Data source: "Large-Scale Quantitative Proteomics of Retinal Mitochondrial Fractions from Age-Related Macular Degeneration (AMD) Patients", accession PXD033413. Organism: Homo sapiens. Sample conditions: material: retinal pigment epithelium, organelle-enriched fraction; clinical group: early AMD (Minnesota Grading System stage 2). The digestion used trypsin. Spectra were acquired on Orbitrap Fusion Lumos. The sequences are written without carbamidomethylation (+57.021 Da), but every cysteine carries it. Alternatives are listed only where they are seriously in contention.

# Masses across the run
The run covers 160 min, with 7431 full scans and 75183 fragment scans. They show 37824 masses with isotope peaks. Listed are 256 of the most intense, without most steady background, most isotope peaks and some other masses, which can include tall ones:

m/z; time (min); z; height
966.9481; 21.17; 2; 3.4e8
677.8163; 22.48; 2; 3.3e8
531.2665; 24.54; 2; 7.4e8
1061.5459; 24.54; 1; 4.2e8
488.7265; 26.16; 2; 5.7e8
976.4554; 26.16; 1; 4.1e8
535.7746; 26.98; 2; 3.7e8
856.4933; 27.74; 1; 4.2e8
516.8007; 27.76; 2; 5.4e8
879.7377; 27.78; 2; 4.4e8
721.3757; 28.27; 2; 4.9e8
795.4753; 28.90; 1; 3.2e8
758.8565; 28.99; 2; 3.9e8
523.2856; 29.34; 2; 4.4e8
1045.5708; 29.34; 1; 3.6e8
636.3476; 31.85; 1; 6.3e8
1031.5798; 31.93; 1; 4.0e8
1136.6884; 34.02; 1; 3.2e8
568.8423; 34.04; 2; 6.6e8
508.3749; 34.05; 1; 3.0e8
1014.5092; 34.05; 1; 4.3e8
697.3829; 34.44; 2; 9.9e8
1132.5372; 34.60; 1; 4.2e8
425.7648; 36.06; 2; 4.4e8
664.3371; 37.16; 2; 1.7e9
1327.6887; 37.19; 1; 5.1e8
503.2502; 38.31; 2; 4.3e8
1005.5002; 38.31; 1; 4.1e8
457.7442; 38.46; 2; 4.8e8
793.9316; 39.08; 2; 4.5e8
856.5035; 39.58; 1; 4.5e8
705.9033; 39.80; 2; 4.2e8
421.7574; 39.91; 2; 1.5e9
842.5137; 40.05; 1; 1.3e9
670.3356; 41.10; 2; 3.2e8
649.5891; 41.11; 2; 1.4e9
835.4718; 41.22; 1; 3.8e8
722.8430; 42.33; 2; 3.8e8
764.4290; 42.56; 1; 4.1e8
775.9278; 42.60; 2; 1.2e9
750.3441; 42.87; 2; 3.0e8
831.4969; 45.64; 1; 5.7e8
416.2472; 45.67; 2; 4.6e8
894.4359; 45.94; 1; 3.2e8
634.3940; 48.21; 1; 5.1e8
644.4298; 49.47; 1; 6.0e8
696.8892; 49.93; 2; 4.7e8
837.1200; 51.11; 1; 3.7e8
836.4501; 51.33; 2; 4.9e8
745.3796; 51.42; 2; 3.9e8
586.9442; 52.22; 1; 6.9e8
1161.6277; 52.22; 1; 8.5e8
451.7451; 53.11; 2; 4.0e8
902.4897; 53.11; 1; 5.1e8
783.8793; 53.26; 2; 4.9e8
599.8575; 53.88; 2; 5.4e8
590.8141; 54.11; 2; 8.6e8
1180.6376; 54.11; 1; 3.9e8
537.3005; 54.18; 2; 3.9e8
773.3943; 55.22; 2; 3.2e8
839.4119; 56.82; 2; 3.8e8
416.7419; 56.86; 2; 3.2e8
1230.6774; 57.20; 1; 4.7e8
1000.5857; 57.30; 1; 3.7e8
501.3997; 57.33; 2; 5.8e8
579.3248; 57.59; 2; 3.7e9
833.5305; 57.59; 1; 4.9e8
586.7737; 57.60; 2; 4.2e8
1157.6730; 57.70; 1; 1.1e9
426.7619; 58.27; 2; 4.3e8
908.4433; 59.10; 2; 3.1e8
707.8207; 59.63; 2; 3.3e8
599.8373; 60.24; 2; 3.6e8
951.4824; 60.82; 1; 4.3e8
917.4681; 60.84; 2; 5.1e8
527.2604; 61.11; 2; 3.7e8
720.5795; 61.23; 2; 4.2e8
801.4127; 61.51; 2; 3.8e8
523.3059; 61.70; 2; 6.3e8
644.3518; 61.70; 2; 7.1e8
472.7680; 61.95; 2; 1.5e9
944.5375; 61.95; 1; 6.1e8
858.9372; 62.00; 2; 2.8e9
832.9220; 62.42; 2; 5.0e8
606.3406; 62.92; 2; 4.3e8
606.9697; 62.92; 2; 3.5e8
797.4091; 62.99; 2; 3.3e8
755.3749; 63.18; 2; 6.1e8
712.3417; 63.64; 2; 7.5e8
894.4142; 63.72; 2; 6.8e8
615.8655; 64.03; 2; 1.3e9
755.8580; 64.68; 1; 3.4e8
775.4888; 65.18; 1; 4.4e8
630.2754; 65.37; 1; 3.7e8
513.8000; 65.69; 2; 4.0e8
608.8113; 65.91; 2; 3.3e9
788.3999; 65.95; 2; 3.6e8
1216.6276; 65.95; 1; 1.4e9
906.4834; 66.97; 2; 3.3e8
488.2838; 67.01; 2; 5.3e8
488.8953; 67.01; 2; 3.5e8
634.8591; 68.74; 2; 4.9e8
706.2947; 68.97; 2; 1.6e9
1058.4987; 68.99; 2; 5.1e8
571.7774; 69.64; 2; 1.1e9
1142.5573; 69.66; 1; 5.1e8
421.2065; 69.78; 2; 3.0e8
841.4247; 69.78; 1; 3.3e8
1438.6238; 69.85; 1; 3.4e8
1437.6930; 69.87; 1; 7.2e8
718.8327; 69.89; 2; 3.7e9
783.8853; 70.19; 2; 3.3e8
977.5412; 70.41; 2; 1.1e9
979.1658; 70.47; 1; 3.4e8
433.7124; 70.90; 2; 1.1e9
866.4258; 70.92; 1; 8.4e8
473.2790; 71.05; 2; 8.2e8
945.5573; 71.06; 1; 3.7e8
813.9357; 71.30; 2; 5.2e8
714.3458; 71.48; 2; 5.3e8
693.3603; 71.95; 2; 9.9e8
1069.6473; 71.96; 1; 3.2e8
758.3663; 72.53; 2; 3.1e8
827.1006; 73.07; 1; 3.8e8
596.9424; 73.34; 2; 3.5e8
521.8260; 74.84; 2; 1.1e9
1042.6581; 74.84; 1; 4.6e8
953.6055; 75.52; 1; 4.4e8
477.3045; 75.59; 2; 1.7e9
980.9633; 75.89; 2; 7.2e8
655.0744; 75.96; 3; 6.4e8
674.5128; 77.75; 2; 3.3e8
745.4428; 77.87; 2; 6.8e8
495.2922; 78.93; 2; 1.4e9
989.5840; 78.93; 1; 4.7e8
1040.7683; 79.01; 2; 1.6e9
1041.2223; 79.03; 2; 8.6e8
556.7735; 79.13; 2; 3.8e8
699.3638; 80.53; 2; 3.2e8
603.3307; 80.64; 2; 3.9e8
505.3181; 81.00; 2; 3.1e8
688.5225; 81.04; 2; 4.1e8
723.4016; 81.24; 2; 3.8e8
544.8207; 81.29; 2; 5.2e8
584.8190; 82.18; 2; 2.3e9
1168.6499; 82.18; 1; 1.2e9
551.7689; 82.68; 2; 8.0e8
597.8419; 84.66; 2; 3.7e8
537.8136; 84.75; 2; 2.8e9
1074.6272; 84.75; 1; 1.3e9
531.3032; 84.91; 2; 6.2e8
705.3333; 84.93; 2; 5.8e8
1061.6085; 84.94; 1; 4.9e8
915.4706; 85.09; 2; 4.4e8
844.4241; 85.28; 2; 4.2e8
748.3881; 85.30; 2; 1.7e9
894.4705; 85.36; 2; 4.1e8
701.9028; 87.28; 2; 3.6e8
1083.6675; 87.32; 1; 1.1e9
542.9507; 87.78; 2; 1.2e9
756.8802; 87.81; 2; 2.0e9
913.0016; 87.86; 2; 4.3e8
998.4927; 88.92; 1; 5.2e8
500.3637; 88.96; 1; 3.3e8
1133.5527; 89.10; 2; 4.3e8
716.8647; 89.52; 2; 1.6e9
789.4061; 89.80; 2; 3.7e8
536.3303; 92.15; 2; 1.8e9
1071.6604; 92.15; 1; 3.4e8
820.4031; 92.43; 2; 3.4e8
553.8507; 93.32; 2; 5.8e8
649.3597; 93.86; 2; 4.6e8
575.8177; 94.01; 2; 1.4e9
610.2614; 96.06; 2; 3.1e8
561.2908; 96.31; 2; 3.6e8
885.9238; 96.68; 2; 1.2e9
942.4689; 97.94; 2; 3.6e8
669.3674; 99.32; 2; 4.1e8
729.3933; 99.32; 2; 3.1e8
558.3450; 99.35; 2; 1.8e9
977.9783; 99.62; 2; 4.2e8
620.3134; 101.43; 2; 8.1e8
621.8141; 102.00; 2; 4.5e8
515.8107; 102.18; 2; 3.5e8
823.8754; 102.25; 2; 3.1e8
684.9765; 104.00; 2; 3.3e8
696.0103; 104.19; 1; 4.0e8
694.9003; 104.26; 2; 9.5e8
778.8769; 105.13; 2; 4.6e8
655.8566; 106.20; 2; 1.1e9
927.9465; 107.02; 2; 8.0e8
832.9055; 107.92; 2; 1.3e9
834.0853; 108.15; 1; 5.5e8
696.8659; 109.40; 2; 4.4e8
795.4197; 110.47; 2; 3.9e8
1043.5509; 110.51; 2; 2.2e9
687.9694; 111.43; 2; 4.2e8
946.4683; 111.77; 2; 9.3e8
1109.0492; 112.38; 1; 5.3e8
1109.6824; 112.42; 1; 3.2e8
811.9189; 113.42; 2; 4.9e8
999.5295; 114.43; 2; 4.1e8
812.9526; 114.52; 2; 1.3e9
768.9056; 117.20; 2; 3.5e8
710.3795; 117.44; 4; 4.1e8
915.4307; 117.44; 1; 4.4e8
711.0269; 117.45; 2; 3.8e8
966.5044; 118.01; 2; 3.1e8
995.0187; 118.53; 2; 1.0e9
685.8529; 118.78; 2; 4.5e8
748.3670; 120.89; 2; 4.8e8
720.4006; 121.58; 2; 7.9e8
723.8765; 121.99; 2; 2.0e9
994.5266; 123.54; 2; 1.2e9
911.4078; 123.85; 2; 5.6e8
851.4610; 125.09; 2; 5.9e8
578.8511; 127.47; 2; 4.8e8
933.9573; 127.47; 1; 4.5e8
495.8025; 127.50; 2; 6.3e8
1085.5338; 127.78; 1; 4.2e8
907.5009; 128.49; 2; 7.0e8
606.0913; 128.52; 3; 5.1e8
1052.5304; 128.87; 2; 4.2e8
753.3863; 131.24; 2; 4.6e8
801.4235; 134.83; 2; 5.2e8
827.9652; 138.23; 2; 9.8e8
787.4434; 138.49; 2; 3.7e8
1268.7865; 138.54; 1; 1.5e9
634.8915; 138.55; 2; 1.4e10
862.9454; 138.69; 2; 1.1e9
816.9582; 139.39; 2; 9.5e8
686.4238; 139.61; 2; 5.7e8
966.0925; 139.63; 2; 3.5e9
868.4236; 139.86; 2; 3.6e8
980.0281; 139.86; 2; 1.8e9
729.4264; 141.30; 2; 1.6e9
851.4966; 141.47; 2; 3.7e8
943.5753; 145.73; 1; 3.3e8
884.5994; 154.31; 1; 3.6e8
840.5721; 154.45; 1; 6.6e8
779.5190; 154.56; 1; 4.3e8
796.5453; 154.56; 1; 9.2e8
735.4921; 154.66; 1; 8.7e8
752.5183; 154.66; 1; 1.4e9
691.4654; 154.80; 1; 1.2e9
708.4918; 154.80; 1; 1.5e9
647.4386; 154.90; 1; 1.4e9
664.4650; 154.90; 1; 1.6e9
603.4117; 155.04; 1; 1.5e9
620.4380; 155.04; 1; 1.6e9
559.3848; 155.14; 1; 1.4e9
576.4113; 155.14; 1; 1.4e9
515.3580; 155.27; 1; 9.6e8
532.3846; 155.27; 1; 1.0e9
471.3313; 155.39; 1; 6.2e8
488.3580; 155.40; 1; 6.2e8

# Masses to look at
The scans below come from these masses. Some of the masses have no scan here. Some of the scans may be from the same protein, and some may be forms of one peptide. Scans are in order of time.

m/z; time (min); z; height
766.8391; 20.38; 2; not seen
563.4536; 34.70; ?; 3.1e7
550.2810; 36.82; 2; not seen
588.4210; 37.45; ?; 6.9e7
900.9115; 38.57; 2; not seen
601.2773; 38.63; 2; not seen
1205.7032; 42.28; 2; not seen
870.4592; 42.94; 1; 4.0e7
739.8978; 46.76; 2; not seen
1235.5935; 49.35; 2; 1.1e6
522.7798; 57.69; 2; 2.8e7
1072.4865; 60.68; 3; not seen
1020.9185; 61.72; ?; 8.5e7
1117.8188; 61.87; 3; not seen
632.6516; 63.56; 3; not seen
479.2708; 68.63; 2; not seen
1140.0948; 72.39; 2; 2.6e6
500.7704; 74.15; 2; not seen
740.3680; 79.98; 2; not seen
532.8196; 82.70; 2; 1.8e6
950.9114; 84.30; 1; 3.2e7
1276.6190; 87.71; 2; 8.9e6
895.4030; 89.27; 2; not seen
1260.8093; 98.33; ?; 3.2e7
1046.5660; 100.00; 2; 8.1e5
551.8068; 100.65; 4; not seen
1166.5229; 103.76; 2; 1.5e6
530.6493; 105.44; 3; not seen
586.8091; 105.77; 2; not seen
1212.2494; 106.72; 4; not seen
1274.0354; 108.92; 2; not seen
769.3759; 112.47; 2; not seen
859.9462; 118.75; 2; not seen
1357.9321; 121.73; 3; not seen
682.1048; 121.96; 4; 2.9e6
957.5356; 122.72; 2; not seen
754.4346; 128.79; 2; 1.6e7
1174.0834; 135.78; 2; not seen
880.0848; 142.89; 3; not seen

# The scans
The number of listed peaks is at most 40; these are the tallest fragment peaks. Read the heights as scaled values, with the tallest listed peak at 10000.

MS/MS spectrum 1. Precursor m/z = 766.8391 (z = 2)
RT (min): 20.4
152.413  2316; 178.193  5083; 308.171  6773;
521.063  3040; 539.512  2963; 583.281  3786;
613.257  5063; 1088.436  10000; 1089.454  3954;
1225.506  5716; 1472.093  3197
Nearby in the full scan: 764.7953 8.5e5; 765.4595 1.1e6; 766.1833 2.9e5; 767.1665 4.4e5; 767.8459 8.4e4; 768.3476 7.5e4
Matched peaks:
* 583.28 = y5
* 1088.44 = y10
* 1225.51 = y11 +H
* 613.26 = y11^2
* 308.17 = b3 +IGH
Proposed peptide: IGHHSTSDDSSAYR (0.60); something else (0.40)

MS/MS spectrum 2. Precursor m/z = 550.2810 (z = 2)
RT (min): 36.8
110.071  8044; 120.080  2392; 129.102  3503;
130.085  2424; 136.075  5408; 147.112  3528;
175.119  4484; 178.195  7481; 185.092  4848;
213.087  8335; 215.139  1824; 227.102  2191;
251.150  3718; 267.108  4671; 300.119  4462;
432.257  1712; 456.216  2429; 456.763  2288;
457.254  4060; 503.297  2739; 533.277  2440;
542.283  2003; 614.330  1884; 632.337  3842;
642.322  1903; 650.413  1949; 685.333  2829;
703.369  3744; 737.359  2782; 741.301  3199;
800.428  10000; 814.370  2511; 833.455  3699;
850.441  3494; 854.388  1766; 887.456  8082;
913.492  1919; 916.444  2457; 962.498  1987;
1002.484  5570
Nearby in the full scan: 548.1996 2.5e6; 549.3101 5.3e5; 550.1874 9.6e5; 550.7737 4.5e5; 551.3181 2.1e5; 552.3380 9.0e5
Matched peaks:
* 147.11 = y1 +K
* 833.46 = y7
* 962.50 = y8 +E
* 267.11 = b2 +HE
* 741.30 = b6
* 854.39 = b7 +L
* 129.10 = y1-H2O
* 130.09 = y1-NH3
* 110.07 = imm(H)
Proposed peptide: HEICSNLVK (0.99)

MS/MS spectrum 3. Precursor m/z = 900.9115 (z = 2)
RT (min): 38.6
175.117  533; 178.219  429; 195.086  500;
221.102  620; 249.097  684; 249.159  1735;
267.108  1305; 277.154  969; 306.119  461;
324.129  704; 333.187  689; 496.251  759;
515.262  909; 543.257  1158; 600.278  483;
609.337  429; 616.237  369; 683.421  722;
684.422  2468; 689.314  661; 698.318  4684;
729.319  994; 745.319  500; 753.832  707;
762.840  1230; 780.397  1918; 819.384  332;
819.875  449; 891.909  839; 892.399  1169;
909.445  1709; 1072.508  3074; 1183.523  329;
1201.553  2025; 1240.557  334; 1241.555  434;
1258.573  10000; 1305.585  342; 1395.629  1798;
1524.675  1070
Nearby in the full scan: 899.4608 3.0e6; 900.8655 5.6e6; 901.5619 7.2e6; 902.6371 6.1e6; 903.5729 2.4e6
Matched peaks:
* 175.12 = y1 +R
* 333.19 = y3 +GT
* 496.25 = y4 +Y
* 609.34 = y5 +L
* 780.40 = y7 +GN
* 909.45 = y8 +E
* 1072.51 = y9 +Y
* 1201.55 = y10 +E
* 1258.57 = y11 +G
* 1395.63 = y12 +H
* 698.32 = y12^2
* 1524.68 = y13 +E
* 762.84 = y13^2
* 819.38 = y14^2 +L
* 277.15 = b2 +YL
* 543.26 = b4 +EH
* 600.28 = b5 +G
* 729.32 = b6 +E
* 1305.59 = b11
* 1240.56 = y11-H2O
* 1241.56 = y11-NH3
* 689.31 = y12-H2O^2
* 753.83 = y13-H2O^2
* 249.16 = a2
* 515.26 = a4
* 891.91 = prec-H2O^2
* 195.09 = int HG
* 249.10 = int EH-H2O
* 267.11 = int EH
* 306.12 = int EHG-H2O
* 324.13 = int EHG
Proposed peptide: YLEHGEYEGNLYGTR (0.99)

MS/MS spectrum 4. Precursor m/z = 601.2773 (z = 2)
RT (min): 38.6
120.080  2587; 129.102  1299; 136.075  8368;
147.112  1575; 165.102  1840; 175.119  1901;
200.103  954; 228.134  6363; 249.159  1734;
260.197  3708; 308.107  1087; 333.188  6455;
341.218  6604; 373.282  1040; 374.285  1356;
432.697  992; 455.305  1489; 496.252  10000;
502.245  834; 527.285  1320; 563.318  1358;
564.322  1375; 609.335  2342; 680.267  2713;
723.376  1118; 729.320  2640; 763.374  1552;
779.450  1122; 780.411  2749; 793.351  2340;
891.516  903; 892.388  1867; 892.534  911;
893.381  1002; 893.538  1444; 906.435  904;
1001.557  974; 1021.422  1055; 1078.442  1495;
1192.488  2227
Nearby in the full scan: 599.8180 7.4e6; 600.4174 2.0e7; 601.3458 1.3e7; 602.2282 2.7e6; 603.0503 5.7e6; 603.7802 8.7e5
Relative to scan 3, the neutral mass is about 599.27 Da lighter. The peaks in common include that scan's y1, y3, y4 and y5.
Matched peaks:
* 175.12 = y1 +R
* 333.19 = y3 +GT
* 496.25 = y4 +Y
* 609.34 = y5 +L
* 723.38 = y6 +N
* 763.37 = y7-NH3
* 136.08 = imm(Y)
Proposed peptide: EYEGNLYGTR (0.99)

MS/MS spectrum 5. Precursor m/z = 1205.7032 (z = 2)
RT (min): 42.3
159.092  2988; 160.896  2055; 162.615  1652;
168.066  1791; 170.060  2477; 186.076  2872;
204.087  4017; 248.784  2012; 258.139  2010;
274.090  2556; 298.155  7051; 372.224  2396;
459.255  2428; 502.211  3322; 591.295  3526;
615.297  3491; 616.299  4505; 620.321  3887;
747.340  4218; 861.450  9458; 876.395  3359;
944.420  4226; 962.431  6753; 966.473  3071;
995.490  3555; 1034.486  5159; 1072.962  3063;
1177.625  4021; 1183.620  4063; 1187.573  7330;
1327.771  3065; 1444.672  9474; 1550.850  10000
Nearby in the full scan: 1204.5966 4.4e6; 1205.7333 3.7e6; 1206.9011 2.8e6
Matched peaks: none
Proposed peptide: none found

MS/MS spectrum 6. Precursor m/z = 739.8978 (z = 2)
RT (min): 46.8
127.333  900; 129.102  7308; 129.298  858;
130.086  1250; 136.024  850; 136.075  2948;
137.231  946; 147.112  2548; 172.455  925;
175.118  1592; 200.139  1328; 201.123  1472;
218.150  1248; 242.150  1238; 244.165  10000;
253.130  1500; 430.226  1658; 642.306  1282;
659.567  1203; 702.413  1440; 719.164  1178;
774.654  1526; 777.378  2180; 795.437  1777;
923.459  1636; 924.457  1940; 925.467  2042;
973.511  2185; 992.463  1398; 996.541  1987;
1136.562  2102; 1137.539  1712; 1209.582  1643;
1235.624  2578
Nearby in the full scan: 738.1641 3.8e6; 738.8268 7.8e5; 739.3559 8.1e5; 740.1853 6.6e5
Matched peaks:
* 147.11 = y1 +K
* 244.17 = y2 +P
* 702.41 = y6
* 777.38 = b6
* 973.51 = b8 +PV
* 1136.56 = b9 +Y
* 1235.62 = b10 +V
* 129.10 = y1-H2O
* 130.09 = y1-NH3
* 136.08 = imm(Y)
Proposed peptide: KYQEEVPVYVPK (0.90)

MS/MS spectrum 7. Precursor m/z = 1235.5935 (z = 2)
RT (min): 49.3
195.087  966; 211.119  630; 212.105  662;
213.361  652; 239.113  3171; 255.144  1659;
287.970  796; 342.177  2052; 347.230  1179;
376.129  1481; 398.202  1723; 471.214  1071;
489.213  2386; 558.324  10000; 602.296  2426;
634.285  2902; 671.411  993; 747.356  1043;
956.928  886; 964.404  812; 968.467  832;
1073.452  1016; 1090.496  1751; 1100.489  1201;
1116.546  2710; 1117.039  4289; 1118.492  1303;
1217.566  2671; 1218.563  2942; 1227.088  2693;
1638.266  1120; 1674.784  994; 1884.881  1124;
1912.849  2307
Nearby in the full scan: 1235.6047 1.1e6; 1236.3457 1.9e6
Matched peaks:
* 347.23 = y3 +SLK
* 558.32 = y5 +PN
* 671.41 = y6 +I
* 1116.55 = y20^2
* 239.11 = b2 +HT
* 1912.85 = b17
* 956.93 = b17^2
* 211.12 = a2
* 1884.88 = a17
* 1227.09 = prec-NH3^2
* 1117.04 = y20^2 isotope
Proposed peptide: HTPEGQEAADRDEVYTIPNSLK (0.60); something else (0.40)

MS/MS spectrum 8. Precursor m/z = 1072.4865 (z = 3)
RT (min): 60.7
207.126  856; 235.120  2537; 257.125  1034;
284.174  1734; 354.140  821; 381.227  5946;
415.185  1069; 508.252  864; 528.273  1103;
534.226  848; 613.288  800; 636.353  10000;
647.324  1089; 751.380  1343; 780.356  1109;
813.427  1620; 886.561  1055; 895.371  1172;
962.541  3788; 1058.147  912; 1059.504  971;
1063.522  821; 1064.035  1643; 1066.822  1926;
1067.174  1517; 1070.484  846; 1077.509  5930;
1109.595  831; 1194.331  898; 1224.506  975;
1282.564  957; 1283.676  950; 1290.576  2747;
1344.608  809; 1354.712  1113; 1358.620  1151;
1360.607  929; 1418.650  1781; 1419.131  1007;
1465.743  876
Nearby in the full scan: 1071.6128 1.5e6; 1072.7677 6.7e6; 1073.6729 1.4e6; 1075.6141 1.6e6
Matched peaks:
* 284.17 = y2 +HK
* 381.23 = y3 +P
* 636.35 = y6 +PSA
* 751.38 = y7 +D
* 1077.51 = y10 +PND
* 1358.62 = y13 +GSH
* 1344.61 = y25^2
* 415.19 = b4
* 528.27 = b5 +L
* 780.36 = b7 +HN[Deamidated]
* 1290.58 = b24^2
* 1059.50 = y10-H2O
* 647.32 = b6-H2O
* 1066.82 = prec-NH3^3
* 207.13 = int HP-CO
* 235.12 = int HP
Proposed peptide: TPSELHN[Deamidated]DNFSLSTIAEGSHPNDDPSAPHK (0.85); something else (0.15)

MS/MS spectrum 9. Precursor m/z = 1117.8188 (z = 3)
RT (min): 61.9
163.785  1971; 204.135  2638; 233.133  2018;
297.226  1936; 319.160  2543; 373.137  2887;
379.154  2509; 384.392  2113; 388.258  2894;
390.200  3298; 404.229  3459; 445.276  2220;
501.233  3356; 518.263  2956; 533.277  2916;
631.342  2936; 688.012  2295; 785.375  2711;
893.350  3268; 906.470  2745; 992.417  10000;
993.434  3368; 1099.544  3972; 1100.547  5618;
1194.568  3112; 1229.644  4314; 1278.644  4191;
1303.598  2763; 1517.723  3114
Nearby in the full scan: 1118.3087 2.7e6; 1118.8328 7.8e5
Matched peaks:
* 204.14 = y2 +GK
* 319.16 = y3 +D
* 390.20 = y4 +A
* 518.26 = y5 +Q
* 631.34 = y6 +L
* 906.47 = y8 +FQ
* 1194.57 = y11 +NSS
* 893.35 = b7
* 992.42 = b8 +V
* 1303.60 = b11 +PTL
* 501.23 = y5-NH3
Proposed peptide: LGCQHHCVPTLDGPTCYCNSSFQLQADGK as its M+1 isotope (0.90)

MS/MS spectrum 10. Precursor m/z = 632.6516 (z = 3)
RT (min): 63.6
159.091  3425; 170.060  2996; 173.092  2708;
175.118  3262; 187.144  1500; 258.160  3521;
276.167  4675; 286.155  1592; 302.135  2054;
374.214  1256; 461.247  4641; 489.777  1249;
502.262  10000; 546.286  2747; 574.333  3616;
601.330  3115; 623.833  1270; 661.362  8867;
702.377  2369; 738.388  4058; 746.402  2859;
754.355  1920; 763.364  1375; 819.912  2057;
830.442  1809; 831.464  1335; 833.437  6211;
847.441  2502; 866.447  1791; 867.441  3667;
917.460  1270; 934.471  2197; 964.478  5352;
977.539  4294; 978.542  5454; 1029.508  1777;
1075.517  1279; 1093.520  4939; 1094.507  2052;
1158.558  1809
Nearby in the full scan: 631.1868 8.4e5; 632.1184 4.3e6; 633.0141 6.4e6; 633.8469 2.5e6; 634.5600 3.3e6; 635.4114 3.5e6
Matched peaks:
* 175.12 = y1 +R
* 276.17 = y2 +T
* 502.26 = y4 +PE
* 601.33 = y5 +V
* 738.39 = y6 +H
* 866.45 = y7 +Q
* 1029.51 = y8 +Y
* 754.36 = b6
* 867.44 = b7 +L
* 1158.56 = b9 +YQ
Proposed peptide: [Acetyl]-MLHTTQLYQHVPETR (0.99)

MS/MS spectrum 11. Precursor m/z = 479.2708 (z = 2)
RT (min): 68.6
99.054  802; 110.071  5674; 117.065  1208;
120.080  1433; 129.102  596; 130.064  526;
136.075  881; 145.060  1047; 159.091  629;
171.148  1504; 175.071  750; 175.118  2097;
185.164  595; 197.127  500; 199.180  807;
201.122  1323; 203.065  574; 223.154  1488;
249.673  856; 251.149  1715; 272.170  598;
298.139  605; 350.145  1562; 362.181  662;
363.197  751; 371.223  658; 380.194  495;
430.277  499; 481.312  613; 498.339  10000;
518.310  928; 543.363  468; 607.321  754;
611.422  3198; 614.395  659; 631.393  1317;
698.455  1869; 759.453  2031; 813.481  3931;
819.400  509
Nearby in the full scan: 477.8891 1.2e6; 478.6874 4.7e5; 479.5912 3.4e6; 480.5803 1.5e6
Matched peaks:
* 175.12 = y1 +R
Proposed peptide: AVGEEALLR (0.60); something else (0.40)

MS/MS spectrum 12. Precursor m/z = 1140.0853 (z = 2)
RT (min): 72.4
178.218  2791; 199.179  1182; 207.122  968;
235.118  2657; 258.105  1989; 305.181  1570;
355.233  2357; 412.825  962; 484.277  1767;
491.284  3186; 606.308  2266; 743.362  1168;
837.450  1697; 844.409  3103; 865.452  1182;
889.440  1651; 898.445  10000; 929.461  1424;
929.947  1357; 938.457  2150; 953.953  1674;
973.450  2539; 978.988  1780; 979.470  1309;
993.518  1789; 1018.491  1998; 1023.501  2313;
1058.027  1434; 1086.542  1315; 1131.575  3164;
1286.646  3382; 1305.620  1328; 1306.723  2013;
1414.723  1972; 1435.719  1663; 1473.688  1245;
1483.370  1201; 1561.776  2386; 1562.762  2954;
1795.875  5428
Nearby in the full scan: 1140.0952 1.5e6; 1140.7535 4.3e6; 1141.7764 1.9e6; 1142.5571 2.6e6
Matched peaks:
* 305.18 = y3 +ASK
* 491.28 = y5 +SV
* 606.31 = y6 +D
* 743.36 = y7 +H
* 844.41 = y8 +T
* 973.45 = y9 +E
* 1086.54 = y10 +L
* 1286.65 = y12 +SL
* 1414.72 = y13 +Q
* 1561.78 = y14 +F
* 1795.88 = y16 +PH
* 898.45 = y16^2
* 355.23 = b3 +ILQ
* 484.28 = b4 +E
* 865.45 = b7 +PHF
* 993.52 = b8 +Q
* 1306.72 = b11 +SLL
* 837.45 = b14^2 +ETH
* 938.46 = b16^2 +DS
* 1023.50 = b18^2 +VA
* 889.44 = y16-H2O^2
* 953.95 = y17-H2O^2
* 1018.49 = y18-NH3^2
* 929.46 = b16-H2O^2
* 929.95 = b16-NH3^2
* 978.99 = b17-H2O^2
* 979.47 = b17-NH3^2
* 1058.03 = b19-H2O^2
* 199.18 = a2
* 1131.58 = prec-NH3^2
* 207.12 = int PH-CO
* 235.12 = int PH
* 258.11 = int QE
Proposed peptide: ILQEPHFQSLLETHDSVASK (0.99)

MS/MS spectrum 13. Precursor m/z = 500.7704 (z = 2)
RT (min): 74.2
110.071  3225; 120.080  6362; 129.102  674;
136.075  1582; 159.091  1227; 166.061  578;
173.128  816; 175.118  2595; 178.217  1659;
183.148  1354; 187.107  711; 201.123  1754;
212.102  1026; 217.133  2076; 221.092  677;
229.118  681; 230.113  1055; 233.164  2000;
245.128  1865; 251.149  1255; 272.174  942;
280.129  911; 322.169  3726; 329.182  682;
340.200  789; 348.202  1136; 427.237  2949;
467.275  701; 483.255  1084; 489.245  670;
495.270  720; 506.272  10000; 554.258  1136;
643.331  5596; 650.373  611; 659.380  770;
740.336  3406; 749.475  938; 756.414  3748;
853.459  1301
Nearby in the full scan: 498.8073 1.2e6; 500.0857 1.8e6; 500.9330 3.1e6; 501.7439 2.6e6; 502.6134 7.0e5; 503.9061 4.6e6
Matched peaks:
* 175.12 = y1 +R
* 506.27 = y4 +PSF
* 643.33 = y5 +H
* 322.17 = y5^2
* 756.41 = y6 +I
* 853.46 = y7 +P
* 427.24 = y7^2
* 245.13 = b2 +FP
* 495.27 = b4 +IH
* 489.25 = y4-NH3
* 340.20 = b3-H2O
* 217.13 = a2
* 467.28 = a4
* 251.15 = int IH
* 348.20 = int PIH
* 110.07 = imm(H)
* 120.08 = imm(F)
Proposed peptide: FPIHPSFR (0.99)

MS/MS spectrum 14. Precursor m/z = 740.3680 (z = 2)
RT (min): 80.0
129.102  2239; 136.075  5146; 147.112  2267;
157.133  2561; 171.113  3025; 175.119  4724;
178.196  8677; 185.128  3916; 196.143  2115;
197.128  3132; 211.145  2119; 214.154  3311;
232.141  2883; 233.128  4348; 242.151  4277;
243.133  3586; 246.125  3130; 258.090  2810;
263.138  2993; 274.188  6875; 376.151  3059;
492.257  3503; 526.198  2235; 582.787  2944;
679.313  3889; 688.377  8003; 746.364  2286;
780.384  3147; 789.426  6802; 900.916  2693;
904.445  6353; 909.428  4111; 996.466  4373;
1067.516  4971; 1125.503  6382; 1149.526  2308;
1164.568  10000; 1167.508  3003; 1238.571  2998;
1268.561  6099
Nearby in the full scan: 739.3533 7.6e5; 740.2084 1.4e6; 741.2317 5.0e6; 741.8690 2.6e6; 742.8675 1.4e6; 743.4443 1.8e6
Matched peaks:
* 175.12 = y1 +R
* 274.19 = y2 +V
* 746.36 = y6
* 909.43 = y7 +Y
* 996.47 = y8 +S
* 1125.50 = y9 +E
* 1238.57 = y10 +L
* 242.15 = b2 +QL
* 214.15 = a2
* 136.08 = imm(Y)
Proposed peptide: QLLESYDIEDVR (0.99)

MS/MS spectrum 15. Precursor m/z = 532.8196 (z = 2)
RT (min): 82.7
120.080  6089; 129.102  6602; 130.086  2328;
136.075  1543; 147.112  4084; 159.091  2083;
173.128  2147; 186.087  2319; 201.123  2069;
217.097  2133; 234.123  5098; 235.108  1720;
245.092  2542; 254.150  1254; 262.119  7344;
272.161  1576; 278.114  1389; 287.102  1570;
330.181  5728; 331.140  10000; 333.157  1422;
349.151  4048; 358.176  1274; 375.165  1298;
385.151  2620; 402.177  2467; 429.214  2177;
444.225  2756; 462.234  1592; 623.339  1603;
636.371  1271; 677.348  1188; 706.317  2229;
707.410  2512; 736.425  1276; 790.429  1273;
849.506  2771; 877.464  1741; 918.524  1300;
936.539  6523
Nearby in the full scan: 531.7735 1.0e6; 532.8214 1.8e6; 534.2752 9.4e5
Matched peaks:
* 147.11 = y1 +K
* 623.34 = y5
* 736.43 = y6 +L
* 849.51 = y7 +L
* 936.54 = y8 +S
* 918.52 = b8
* 129.10 = y1-H2O
* 130.09 = y1-NH3
* 120.08 = imm(F)
Proposed peptide: KSLLESFLK (0.99)

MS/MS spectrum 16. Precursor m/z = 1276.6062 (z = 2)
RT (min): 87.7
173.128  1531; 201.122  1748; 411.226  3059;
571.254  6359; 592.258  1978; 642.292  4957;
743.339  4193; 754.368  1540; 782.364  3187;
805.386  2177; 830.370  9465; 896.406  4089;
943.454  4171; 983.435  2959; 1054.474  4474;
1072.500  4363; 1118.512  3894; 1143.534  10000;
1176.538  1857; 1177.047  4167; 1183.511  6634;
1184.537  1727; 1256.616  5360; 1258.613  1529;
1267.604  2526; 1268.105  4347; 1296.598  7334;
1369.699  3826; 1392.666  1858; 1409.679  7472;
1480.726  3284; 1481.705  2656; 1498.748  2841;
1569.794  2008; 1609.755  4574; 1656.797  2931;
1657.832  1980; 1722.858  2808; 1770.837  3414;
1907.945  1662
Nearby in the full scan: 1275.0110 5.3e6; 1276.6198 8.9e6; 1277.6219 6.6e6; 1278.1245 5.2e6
Matched peaks:
* 411.23 = y3 +TYK
* 571.25 = y4 +C
* 642.29 = y5 +A
* 743.34 = y6 +T
* 830.37 = y7 +S
* 943.45 = y8 +I
* 1072.50 = y9 +E
* 1143.53 = y10 +A
* 1256.62 = y11 +I
* 1369.70 = y12 +L
* 1498.75 = y13 +E
* 1569.79 = y14 +A
* 1656.80 = y15 +S
* 1770.84 = y16 +N
* 1907.95 = y17 +H
* 1176.54 = y21^2
* 201.12 = b2 +SI
* 782.36 = b7
* 896.41 = b8 +N
* 983.44 = b9 +S
* 1054.47 = b10 +A
* 1183.51 = b11 +E
* 592.26 = b11^2
* 1296.60 = b12 +L
* 1409.68 = b13 +I
* 1480.73 = b14 +A
* 1609.76 = b15 +E
* 805.39 = b15^2
* 1722.86 = b16 +I
* 1481.71 = y13-NH3
* 1118.51 = y20-NH3^2
* 1392.67 = b13-NH3
* 173.13 = a2
* 754.37 = a7
* 1267.60 = prec-H2O^2
* 1268.11 = prec-NH3^2
* 1177.05 = y21^2 isotope
Proposed peptide: SIVQGCHNSAELIAEISTACTYK (0.99)

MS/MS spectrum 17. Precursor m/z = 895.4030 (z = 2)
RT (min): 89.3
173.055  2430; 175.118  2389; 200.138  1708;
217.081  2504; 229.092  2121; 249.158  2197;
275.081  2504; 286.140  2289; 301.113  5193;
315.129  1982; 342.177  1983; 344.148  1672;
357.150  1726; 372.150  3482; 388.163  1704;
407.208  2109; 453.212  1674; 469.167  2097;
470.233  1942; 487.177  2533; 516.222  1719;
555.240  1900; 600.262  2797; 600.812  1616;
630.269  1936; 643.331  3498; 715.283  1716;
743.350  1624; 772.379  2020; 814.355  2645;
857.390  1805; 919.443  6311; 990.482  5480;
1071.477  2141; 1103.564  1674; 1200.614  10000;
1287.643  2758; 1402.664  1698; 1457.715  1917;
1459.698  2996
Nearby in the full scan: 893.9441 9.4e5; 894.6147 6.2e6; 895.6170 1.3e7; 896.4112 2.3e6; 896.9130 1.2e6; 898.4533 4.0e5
Matched peaks:
* 173.06 = b2 +GD
* 301.11 = b3 +Q
* 372.15 = b4 +A
* 487.18 = b5 +D
* 600.26 = b6 +L
* 715.28 = b7 +D
* 814.36 = b8 +V
* 469.17 = b5-H2O
* 315.13 = int DQA
* 342.18 = int NNL
* 357.15 = int QNN
* 388.16 = int NCL
* 470.23 = int LQNN
* 516.22 = int NCLQ
Proposed peptide: GDQADLDVNCLQNNLT (0.90)

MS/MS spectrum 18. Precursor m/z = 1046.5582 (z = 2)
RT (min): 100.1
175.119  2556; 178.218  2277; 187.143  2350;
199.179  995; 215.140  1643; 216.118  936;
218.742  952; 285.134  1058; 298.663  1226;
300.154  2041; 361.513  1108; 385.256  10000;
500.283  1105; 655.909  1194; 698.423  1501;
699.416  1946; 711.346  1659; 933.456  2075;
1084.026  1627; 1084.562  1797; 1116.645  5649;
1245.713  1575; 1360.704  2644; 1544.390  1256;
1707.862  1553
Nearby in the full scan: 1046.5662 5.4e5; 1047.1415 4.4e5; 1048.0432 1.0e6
Matched peaks:
* 175.12 = y1 +R
* 385.26 = y3 +PL
* 500.28 = y4 +D
* 698.42 = y6 +VV
* 1116.65 = y10
* 1245.71 = y11 +E
* 1360.70 = y12 +D
* 215.14 = b2 +TL
* 1707.86 = b16
* 187.14 = a2
Proposed peptide: TLISGM[Oxidation]IDEPHAIVVDPLR (0.90)

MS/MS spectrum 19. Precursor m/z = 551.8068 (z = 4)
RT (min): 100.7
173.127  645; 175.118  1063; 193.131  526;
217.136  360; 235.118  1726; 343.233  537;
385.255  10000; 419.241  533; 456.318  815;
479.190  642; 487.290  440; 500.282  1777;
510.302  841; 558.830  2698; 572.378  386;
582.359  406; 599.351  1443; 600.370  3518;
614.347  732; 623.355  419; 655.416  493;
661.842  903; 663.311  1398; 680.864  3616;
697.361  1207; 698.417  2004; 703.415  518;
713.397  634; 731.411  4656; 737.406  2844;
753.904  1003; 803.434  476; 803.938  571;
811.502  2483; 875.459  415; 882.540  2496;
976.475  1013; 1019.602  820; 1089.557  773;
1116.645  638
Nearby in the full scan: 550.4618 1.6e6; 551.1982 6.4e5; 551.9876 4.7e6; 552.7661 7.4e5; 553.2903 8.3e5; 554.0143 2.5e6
Compared with scan 18, this peptide measures about 112.10 Da heavier. The peaks in common include scan 18's y1, y3, y4, y6 and y10.
Matched peaks:
* 175.12 = y1 +R
* 385.26 = y3 +PL
* 193.13 = y3^2
* 500.28 = y4 +D
* 599.35 = y5 +V
* 698.42 = y6 +V
* 811.50 = y7 +I
* 882.54 = y8 +A
* 1019.60 = y9 +H
* 510.30 = y9^2
* 1116.65 = y10 +P
* 558.83 = y10^2
* 623.36 = y11^2 +E
* 680.86 = y12^2 +D
* 737.41 = y13^2 +I
* 343.23 = b3 +KTL
* 456.32 = b4 +I
* 600.37 = b6 +SG
* 731.41 = b7 +M
* 661.84 = b12^2
* 697.36 = b13^2 +A
* 753.90 = b14^2 +I
* 803.43 = b15^2 +V
* 614.35 = y11-H2O^2
* 582.36 = b6-H2O
* 713.40 = b7-H2O
* 572.38 = a6
* 703.42 = a7
* 235.12 = int PH
* 419.24 = int PHAI
* 479.19 = int DEPH
* 803.94 = b15^2 isotope
Proposed peptide: KTLISGMIDEPHAIVVDPLR (0.99)

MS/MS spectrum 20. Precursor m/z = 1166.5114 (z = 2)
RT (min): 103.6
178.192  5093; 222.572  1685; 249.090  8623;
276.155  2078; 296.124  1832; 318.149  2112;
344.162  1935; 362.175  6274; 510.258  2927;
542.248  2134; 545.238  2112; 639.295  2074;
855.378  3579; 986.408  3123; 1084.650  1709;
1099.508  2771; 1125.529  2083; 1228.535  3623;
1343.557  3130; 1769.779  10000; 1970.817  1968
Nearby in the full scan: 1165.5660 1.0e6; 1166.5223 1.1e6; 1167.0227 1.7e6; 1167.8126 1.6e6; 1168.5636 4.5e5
Matched peaks:
* 276.16 = y2 +EK
* 510.26 = y4 +AY
* 639.30 = y5 +E
* 855.38 = y7 +SE
* 986.41 = y8 +M
* 1099.51 = y9 +L
* 1228.54 = y10 +E
* 1343.56 = y11 +D
* 1769.78 = y15
* 1970.82 = y17 +SN
* 249.09 = b2 +M[Oxidation]T
* 362.18 = b3 +L
* 344.16 = b3-H2O
* 545.24 = b5-H2O
* 542.25 = int PSELD
Proposed peptide: M[Oxidation]TLSNPSELDELMSEEAYEK (0.99)

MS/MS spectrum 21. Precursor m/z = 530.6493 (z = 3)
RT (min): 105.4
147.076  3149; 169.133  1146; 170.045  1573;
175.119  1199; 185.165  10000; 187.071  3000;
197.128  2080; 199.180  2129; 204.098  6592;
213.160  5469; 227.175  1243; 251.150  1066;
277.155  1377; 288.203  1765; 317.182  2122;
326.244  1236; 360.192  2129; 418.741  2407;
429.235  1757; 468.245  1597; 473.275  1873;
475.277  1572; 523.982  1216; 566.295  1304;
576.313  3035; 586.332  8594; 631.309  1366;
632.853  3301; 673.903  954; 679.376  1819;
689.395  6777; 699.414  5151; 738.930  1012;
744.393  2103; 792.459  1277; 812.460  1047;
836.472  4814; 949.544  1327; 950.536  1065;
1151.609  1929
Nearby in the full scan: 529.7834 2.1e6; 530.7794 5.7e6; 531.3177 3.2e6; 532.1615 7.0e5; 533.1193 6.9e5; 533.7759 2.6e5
Matched peaks:
* 175.12 = y1 +R
* 586.33 = y6
* 699.41 = y7 +L
* 836.47 = y8 +H
* 418.74 = y8^2
* 475.28 = y9^2 +I
* 1151.61 = y11 +SD
* 576.31 = y11^2
* 632.85 = y12^2 +L
* 689.40 = y13^2 +L
* 738.93 = y14^2 +V
* 213.16 = b2 +IV
* 326.24 = b3 +L
* 185.17 = a2
* 199.18 = int LL-CO
* 227.18 = int LL
* 251.15 = int IH
* 429.24 = int LLSD
Proposed peptide: IVLLSDIHLGPTVGR (0.99)

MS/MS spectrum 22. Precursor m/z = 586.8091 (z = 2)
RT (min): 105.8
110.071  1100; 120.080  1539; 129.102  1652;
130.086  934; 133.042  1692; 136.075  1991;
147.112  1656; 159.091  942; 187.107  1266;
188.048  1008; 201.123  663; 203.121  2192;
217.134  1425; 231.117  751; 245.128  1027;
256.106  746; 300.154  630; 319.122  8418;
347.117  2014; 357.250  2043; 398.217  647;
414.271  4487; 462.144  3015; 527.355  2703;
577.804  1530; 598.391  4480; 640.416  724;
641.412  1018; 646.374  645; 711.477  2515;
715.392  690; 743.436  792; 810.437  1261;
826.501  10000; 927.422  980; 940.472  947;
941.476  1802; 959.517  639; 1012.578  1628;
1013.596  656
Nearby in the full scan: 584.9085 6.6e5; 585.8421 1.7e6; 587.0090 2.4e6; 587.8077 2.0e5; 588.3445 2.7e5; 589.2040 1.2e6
Matched peaks:
* 147.11 = y1 +K
* 357.25 = y3 +PL
* 414.27 = y4 +G
* 527.36 = y5 +L
* 598.39 = y6 +A
* 711.48 = y7 +I
* 826.50 = y8 +D
* 1012.58 = y9 +W
* 347.12 = b2 +CW
* 462.14 = b3 +D
* 129.10 = y1-H2O
* 130.09 = y1-NH3
* 133.04 = a1
* 319.12 = a2
* 577.80 = prec-H2O^2
* 300.15 = int DIA
* 159.09 = imm(W)
Proposed peptide: CWDIALGPLK (0.99)

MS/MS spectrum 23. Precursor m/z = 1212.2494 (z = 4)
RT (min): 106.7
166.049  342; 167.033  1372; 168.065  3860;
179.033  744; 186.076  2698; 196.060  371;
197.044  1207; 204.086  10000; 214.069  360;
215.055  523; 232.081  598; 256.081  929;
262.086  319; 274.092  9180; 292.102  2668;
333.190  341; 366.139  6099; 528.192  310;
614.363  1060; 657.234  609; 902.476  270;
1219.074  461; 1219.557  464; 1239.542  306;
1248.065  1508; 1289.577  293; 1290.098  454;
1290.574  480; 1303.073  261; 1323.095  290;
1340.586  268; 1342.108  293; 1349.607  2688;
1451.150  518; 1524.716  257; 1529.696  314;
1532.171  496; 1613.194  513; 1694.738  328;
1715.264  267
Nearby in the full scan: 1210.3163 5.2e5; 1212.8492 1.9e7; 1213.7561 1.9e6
Matched peaks:
* 333.19 = y2 +WK
* 614.36 = y5 +PLA
* 902.48 = y7 +CK
* 262.09 = b2 +TC
* 168.07 = HexNAc-2H2O oxonium
* 186.08 = HexNAc-H2O oxonium
* 204.09 = HexNAc oxonium
* 366.14 = HexHexNAc oxonium
* 528.19 = Hex2HexNAc oxonium
* 1248.07 = Y0^2
* 1349.61 = Y1^2
* 1451.15 = Y2^2
* 1532.17 = Y3^2
* 1613.19 = Y4^2
Proposed peptide: TCPLDEFQCNNTLCKPLAWK, glycosylated (about 2351 Da of glycan, composition uncertain) (0.90)

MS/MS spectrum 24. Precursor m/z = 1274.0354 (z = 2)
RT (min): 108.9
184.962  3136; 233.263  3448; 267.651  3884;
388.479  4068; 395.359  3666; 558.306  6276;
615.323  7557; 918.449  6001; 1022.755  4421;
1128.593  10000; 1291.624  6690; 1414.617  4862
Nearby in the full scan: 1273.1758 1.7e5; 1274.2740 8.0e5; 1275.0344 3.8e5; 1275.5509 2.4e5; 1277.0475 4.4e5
Matched peaks:
* 558.31 = y4
* 615.32 = y5 +G
* 918.45 = y8 +TMA
* 1128.59 = y10 +PL
Proposed peptide: MTEEFDEDSGDYPLTMAGPQWK (0.60); something else (0.40)

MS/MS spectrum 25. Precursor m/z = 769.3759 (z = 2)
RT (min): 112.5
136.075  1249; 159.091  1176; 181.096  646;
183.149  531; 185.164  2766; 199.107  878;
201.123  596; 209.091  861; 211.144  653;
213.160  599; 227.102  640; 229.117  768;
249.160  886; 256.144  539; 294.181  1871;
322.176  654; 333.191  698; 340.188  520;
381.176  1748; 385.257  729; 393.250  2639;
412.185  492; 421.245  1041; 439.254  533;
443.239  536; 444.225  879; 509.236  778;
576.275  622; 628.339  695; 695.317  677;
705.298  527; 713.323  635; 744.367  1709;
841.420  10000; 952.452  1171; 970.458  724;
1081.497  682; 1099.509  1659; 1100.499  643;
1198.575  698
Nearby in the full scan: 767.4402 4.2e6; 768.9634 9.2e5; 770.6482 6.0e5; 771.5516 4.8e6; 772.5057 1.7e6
Matched peaks:
* 333.19 = y2 +WK
* 576.28 = y4 +DQ
* 744.37 = y6 +PA
* 841.42 = y7 +P
* 970.46 = y8 +E
* 1099.51 = y9 +E
* 1198.58 = y10 +V
* 227.10 = b2 +EP
* 340.19 = b3 +L
* 439.25 = b4 +V
* 443.24 = y3-H2O
* 444.23 = y3-NH3
* 952.45 = y8-H2O
* 1081.50 = y9-H2O
* 209.09 = b2-H2O
* 322.18 = b3-H2O
* 421.25 = b4-H2O
* 199.11 = a2
* 183.15 = int PL-CO
* 185.16 = int LV-CO
* 201.12 = int VE-CO
* 211.14 = int PL
* 213.16 = int LV
* 229.12 = int VE
* 381.18 = int PPAD
* 412.19 = int PADQ
* 509.24 = int PPADQ
* 695.32 = int PPADQW
* 159.09 = imm(W)
Proposed peptide: EPLVEEPPADQWK (0.99)

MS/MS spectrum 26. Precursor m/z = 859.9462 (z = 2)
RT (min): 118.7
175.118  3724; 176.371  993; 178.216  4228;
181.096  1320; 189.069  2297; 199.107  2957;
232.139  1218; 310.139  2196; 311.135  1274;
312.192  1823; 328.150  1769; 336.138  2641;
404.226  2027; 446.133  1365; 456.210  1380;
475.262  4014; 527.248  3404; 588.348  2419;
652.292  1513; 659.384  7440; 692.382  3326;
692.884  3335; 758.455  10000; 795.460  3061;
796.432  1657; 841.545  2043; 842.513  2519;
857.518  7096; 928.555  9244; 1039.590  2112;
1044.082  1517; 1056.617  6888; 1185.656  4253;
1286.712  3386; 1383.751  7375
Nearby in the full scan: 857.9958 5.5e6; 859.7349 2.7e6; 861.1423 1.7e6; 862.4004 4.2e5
Matched peaks:
* 175.12 = y1 +R
* 232.14 = y2 +G
* 404.23 = y4 +AT
* 475.26 = y5 +A
* 588.35 = y6 +L
* 659.38 = y7 +A
* 758.46 = y8 +V
* 857.52 = y9 +V
* 928.56 = y10 +A
* 1056.62 = y11 +Q
* 1185.66 = y12 +E
* 1286.71 = y13 +T
* 1383.75 = y14 +P
* 692.38 = y14^2
* 189.07 = b2 +MG
* 336.14 = b3 +F
* 1039.59 = y11-NH3
* 181.10 = int PT-H2O
* 199.11 = int PT
* 310.14 = int PTE-H2O
* 328.15 = int PTE
* 456.21 = int PTEQ
* 527.25 = int PTEQA
* 692.88 = y14^2 isotope
Proposed peptide: MGFPTEQAVVALAATGR (0.99)

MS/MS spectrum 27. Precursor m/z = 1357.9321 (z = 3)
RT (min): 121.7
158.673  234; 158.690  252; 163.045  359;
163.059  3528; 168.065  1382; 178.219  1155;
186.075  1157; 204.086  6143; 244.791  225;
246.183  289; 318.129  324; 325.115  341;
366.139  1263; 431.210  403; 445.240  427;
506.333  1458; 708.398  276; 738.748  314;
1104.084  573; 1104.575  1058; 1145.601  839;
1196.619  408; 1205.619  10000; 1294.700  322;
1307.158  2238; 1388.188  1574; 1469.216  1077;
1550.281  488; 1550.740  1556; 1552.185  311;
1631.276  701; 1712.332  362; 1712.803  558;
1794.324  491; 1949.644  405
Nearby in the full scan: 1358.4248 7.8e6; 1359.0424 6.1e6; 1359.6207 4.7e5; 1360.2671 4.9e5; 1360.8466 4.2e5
Matched peaks:
* 246.18 = y2 +VK
* 506.33 = y4 +FL
* 708.40 = y6 +SD
* 318.13 = b3 +STE
* 431.21 = b4 +I
* 168.07 = HexNAc-2H2O oxonium
* 186.08 = HexNAc-H2O oxonium
* 204.09 = HexNAc oxonium
* 366.14 = HexHexNAc oxonium
* 1104.08 = Y0^2
* 1205.62 = Y1^2
* 1307.16 = Y2^2
* 1388.19 = Y3^2
* 1469.22 = Y4^2
Proposed peptide: STEILQDLTDRN[Glycan:HexNAc2Hex9]ISDFLVK (0.90)

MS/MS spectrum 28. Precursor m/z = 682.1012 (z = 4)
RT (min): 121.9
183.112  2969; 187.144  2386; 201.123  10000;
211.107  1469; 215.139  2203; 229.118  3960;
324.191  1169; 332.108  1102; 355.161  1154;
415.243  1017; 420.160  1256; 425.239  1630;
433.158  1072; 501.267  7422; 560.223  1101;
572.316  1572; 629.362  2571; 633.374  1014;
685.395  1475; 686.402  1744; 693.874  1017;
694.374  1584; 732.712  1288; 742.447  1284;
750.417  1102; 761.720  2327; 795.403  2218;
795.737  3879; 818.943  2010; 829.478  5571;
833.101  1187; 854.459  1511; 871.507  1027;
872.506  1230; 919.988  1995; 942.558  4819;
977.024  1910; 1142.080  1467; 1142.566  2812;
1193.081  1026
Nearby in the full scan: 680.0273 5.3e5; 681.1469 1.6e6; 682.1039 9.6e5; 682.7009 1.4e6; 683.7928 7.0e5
Matched peaks:
* 501.27 = y4
* 629.36 = y5 +K
* 742.45 = y6 +I
* 829.48 = y7 +S
* 415.24 = y7^2
* 942.56 = y8 +L
* 693.87 = y12^2
* 750.42 = y13^2 +L
* 818.94 = y14^2 +H
* 854.46 = y15^2 +A
* 919.99 = y16^2 +M
* 694.37 = y18^3 +EL
* 732.71 = y19^3 +D
* 1142.08 = y20^2 +S
* 761.72 = y20^3
* 795.40 = y21^3 +T
* 833.10 = y22^3 +I
* 229.12 = b2 +EV
* 211.11 = b2-H2O
* 324.19 = b3-H2O
* 425.24 = b4-H2O
* 201.12 = a2
* 187.14 = int IT-CO
* 215.14 = int IT
* 332.11 = int SDE
* 355.16 = int PQE
* 433.16 = int TSDE
* 795.74 = y21^3 isotope
Proposed peptide: EVITSDELMAHLGNCLLSIKPQEK (0.99)

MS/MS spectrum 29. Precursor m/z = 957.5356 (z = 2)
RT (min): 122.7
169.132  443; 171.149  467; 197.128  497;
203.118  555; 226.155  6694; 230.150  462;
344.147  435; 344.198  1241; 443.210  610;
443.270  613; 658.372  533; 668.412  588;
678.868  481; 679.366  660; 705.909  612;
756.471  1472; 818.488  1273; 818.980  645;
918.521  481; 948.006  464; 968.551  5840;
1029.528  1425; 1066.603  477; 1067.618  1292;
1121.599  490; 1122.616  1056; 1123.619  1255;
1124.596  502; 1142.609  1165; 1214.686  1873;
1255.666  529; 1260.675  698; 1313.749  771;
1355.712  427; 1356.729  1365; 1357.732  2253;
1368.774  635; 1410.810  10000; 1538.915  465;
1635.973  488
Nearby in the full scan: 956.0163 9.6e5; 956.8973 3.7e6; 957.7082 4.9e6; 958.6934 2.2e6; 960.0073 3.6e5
Matched peaks:
* 756.47 = y7
* 968.55 = y9 +PD
* 1067.62 = y10 +V
* 1214.69 = y11 +F
* 1313.75 = y12 +V
* 1410.81 = y13 +P
* 705.91 = y13^2
* 1538.92 = y14 +K
* 1635.97 = y15 +P
* 818.49 = y15^2
* 169.13 = int PV-CO
* 197.13 = int PV
* 226.16 = int PK
* 344.20 = int PVF
* 668.41 = int PKPVFV
Proposed peptide: FMPKPVFVPDVALIANR (0.99)

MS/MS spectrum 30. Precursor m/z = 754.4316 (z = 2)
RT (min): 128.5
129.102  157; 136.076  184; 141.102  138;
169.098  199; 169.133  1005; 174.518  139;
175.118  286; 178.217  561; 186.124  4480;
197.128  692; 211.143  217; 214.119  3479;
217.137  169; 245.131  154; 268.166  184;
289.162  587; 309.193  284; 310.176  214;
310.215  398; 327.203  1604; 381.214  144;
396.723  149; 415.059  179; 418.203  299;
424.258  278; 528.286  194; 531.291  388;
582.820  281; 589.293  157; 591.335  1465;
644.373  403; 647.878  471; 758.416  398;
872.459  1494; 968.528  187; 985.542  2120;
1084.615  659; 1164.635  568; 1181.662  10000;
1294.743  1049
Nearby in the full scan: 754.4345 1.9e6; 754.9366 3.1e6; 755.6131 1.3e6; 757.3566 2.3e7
Matched peaks:
* 175.12 = y1 +R
* 289.16 = y2 +N
* 418.20 = y3 +E
* 531.29 = y4 +L
* 644.37 = y5 +L
* 758.42 = y6 +N
* 872.46 = y7 +N
* 985.54 = y8 +L
* 1084.62 = y9 +V
* 1181.66 = y10 +P
* 591.34 = y10^2
* 1294.74 = y11 +L
* 647.88 = y11^2
* 214.12 = b2 +NV
* 327.20 = b3 +L
* 424.26 = b4 +P
* 1164.64 = y10-NH3
* 582.82 = y10-NH3^2
* 309.19 = b3-H2O
* 310.18 = b3-NH3
* 186.12 = a2
* 169.13 = int PV-CO
* 197.13 = int PV
* 211.14 = int LP
* 310.22 = int VLP
Proposed peptide: NVLPVLNNLLENR (0.99)

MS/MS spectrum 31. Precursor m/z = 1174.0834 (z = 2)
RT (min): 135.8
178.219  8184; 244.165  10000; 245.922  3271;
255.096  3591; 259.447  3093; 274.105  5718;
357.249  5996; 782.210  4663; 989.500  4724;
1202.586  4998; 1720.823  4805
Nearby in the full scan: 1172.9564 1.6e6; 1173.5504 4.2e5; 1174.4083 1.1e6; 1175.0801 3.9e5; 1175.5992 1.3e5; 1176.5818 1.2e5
Matched peaks:
* 244.17 = y2 +PK
* 357.25 = y3 +L
* 989.50 = y9
* 1202.59 = y11 +NV
* 274.11 = b3 +SEG
Proposed peptide: SEGLQLNFQQNVDDAMTVLPK (0.90)

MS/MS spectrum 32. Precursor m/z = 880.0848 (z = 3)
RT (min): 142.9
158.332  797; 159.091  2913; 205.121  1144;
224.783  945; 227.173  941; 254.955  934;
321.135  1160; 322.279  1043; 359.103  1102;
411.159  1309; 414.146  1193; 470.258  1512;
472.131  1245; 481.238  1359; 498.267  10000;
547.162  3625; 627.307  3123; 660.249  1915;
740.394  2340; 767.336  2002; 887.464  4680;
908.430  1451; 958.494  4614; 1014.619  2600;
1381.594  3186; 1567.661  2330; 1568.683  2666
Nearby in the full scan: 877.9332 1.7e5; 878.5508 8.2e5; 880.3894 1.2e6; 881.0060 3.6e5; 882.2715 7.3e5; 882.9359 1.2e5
Matched peaks:
* 498.27 = y4
* 627.31 = y5 +E
* 740.39 = y6 +I
* 887.46 = y7 +F
* 958.49 = y8 +A
* 359.10 = b3 +CQ[Ammonia-loss]S
* 547.16 = b5 +MG
* 660.25 = b6 +L
* 1381.59 = b13
* 1567.66 = b14 +W
* 481.24 = y4-NH3
* 472.13 = b4-H2O
* 227.17 = int LL
* 411.16 = int HASD
* 159.09 = imm(W)
Proposed peptide: CQ[Ammonia-loss]SMGLLPTHASDWLAFIEPPER (0.40); something else (0.60)

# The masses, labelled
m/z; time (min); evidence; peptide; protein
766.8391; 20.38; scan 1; IGHHSTSDDSSAYR (uncertain); BCKDHA, if the peptide is right
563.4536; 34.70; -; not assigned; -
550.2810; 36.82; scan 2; HEICSNLVK; ARL6IP1
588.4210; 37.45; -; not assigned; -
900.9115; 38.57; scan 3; YLEHGEYEGNLYGTR; MPP2
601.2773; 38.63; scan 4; EYEGNLYGTR; MPP2
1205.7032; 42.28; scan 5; not assigned; -
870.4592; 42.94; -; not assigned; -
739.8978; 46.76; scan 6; KYQEEVPVYVPK; ZW10
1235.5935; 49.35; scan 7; HTPEGQEAADRDEVYTIPNSLK (uncertain); MFAP3L, if the peptide is right
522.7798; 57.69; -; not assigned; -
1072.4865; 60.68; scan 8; TPSELHN[Deamidated]DNFSLSTIAEGSHPNDDPSAPHK; a variant or close relative of CSPG5
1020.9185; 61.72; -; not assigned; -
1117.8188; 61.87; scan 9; LGCQHHCVPTLDGPTCYCNSSFQLQADGK as its M+1 isotope; LRP1
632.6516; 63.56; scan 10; [Acetyl]-MLHTTQLYQHVPETR; HDAC11
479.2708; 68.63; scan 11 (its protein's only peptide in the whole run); AVGEEALLR (uncertain); SEC14L5, if the peptide is right (rests on one peptide)
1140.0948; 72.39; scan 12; ILQEPHFQSLLETHDSVASK; MPP2
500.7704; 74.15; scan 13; FPIHPSFR; VWA8
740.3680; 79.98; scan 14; QLLESYDIEDVR; MYO5C
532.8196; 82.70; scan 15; KSLLESFLK; SNX19
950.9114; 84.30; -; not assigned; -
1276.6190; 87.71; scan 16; SIVQGCHNSAELIAEISTACTYK; SNTB1
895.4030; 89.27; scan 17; GDQADLDVNCLQNNLT; CSPG5
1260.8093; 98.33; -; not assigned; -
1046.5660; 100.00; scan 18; TLISGM[Oxidation]IDEPHAIVVDPLR; LRP1
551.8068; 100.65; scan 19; KTLISGMIDEPHAIVVDPLR; LRP1
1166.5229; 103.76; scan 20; M[Oxidation]TLSNPSELDELMSEEAYEK; GCSH
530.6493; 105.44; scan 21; IVLLSDIHLGPTVGR; TMPPE
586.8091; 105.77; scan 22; CWDIALGPLK; EMC4
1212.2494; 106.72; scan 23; TCPLDEFQCNNTLCKPLAWK plus an N-glycan near 2351 Da; its composition is open; LRP1
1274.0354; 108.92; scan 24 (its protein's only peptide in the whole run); MTEEFDEDSGDYPLTMAGPQWK (uncertain); STAG2, if the peptide is right (rests on one peptide)
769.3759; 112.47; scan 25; EPLVEEPPADQWK; NDUFA5
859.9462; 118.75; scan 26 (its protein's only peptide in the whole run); MGFPTEQAVVALAATGR; RHBDD3 (rests on one peptide)
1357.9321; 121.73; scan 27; STEILQDLTDRN[Glycan:HexNAc2Hex9]ISDFLVK; ABCA4
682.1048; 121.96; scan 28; EVITSDELMAHLGNCLLSIKPQEK; MINDY1
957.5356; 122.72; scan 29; FMPKPVFVPDVALIANR; POMGNT2
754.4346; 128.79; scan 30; NVLPVLNNLLENR; VWA8
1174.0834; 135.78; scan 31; SEGLQLNFQQNVDDAMTVLPK; MINDY1
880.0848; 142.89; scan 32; CQ[Ammonia-loss]SMGLLPTHASDWLAFIEPPER (only a guess); EMC4, if the peptide is right

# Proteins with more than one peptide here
- Scans 3, 4 and 12: 3 peptides of MAGUK p55 subfamily member 2 (MPP2, Q14168). These scans cover residues 118-137 and 440-454 of its 576 residues.
- Scans 8 and 17: 2 peptides of Chondroitin sulfate proteoglycan 5 (CSPG5, O95196) or of its close relatives.
- Scans 9, 18, 19 and 23: 4 peptides of Prolow-density lipoprotein receptor-related protein 1 (LRP1, Q07954). These scans cover residues 118-146, 3653-3672 and 3993-4012 of its 4544 residues.
- Scans 13 and 30: 2 peptides of von Willebrand factor A domain-containing protein 8 (VWA8, A3KMH1). These scans cover residues 184-196 and 570-577 of its 1905 residues.
- Scans 28 and 31: 2 peptides of Ubiquitin carboxyl-terminal hydrolase MINDY-1 (MINDY1, Q8N5J2). These scans cover residues 159-203 of its 469 residues.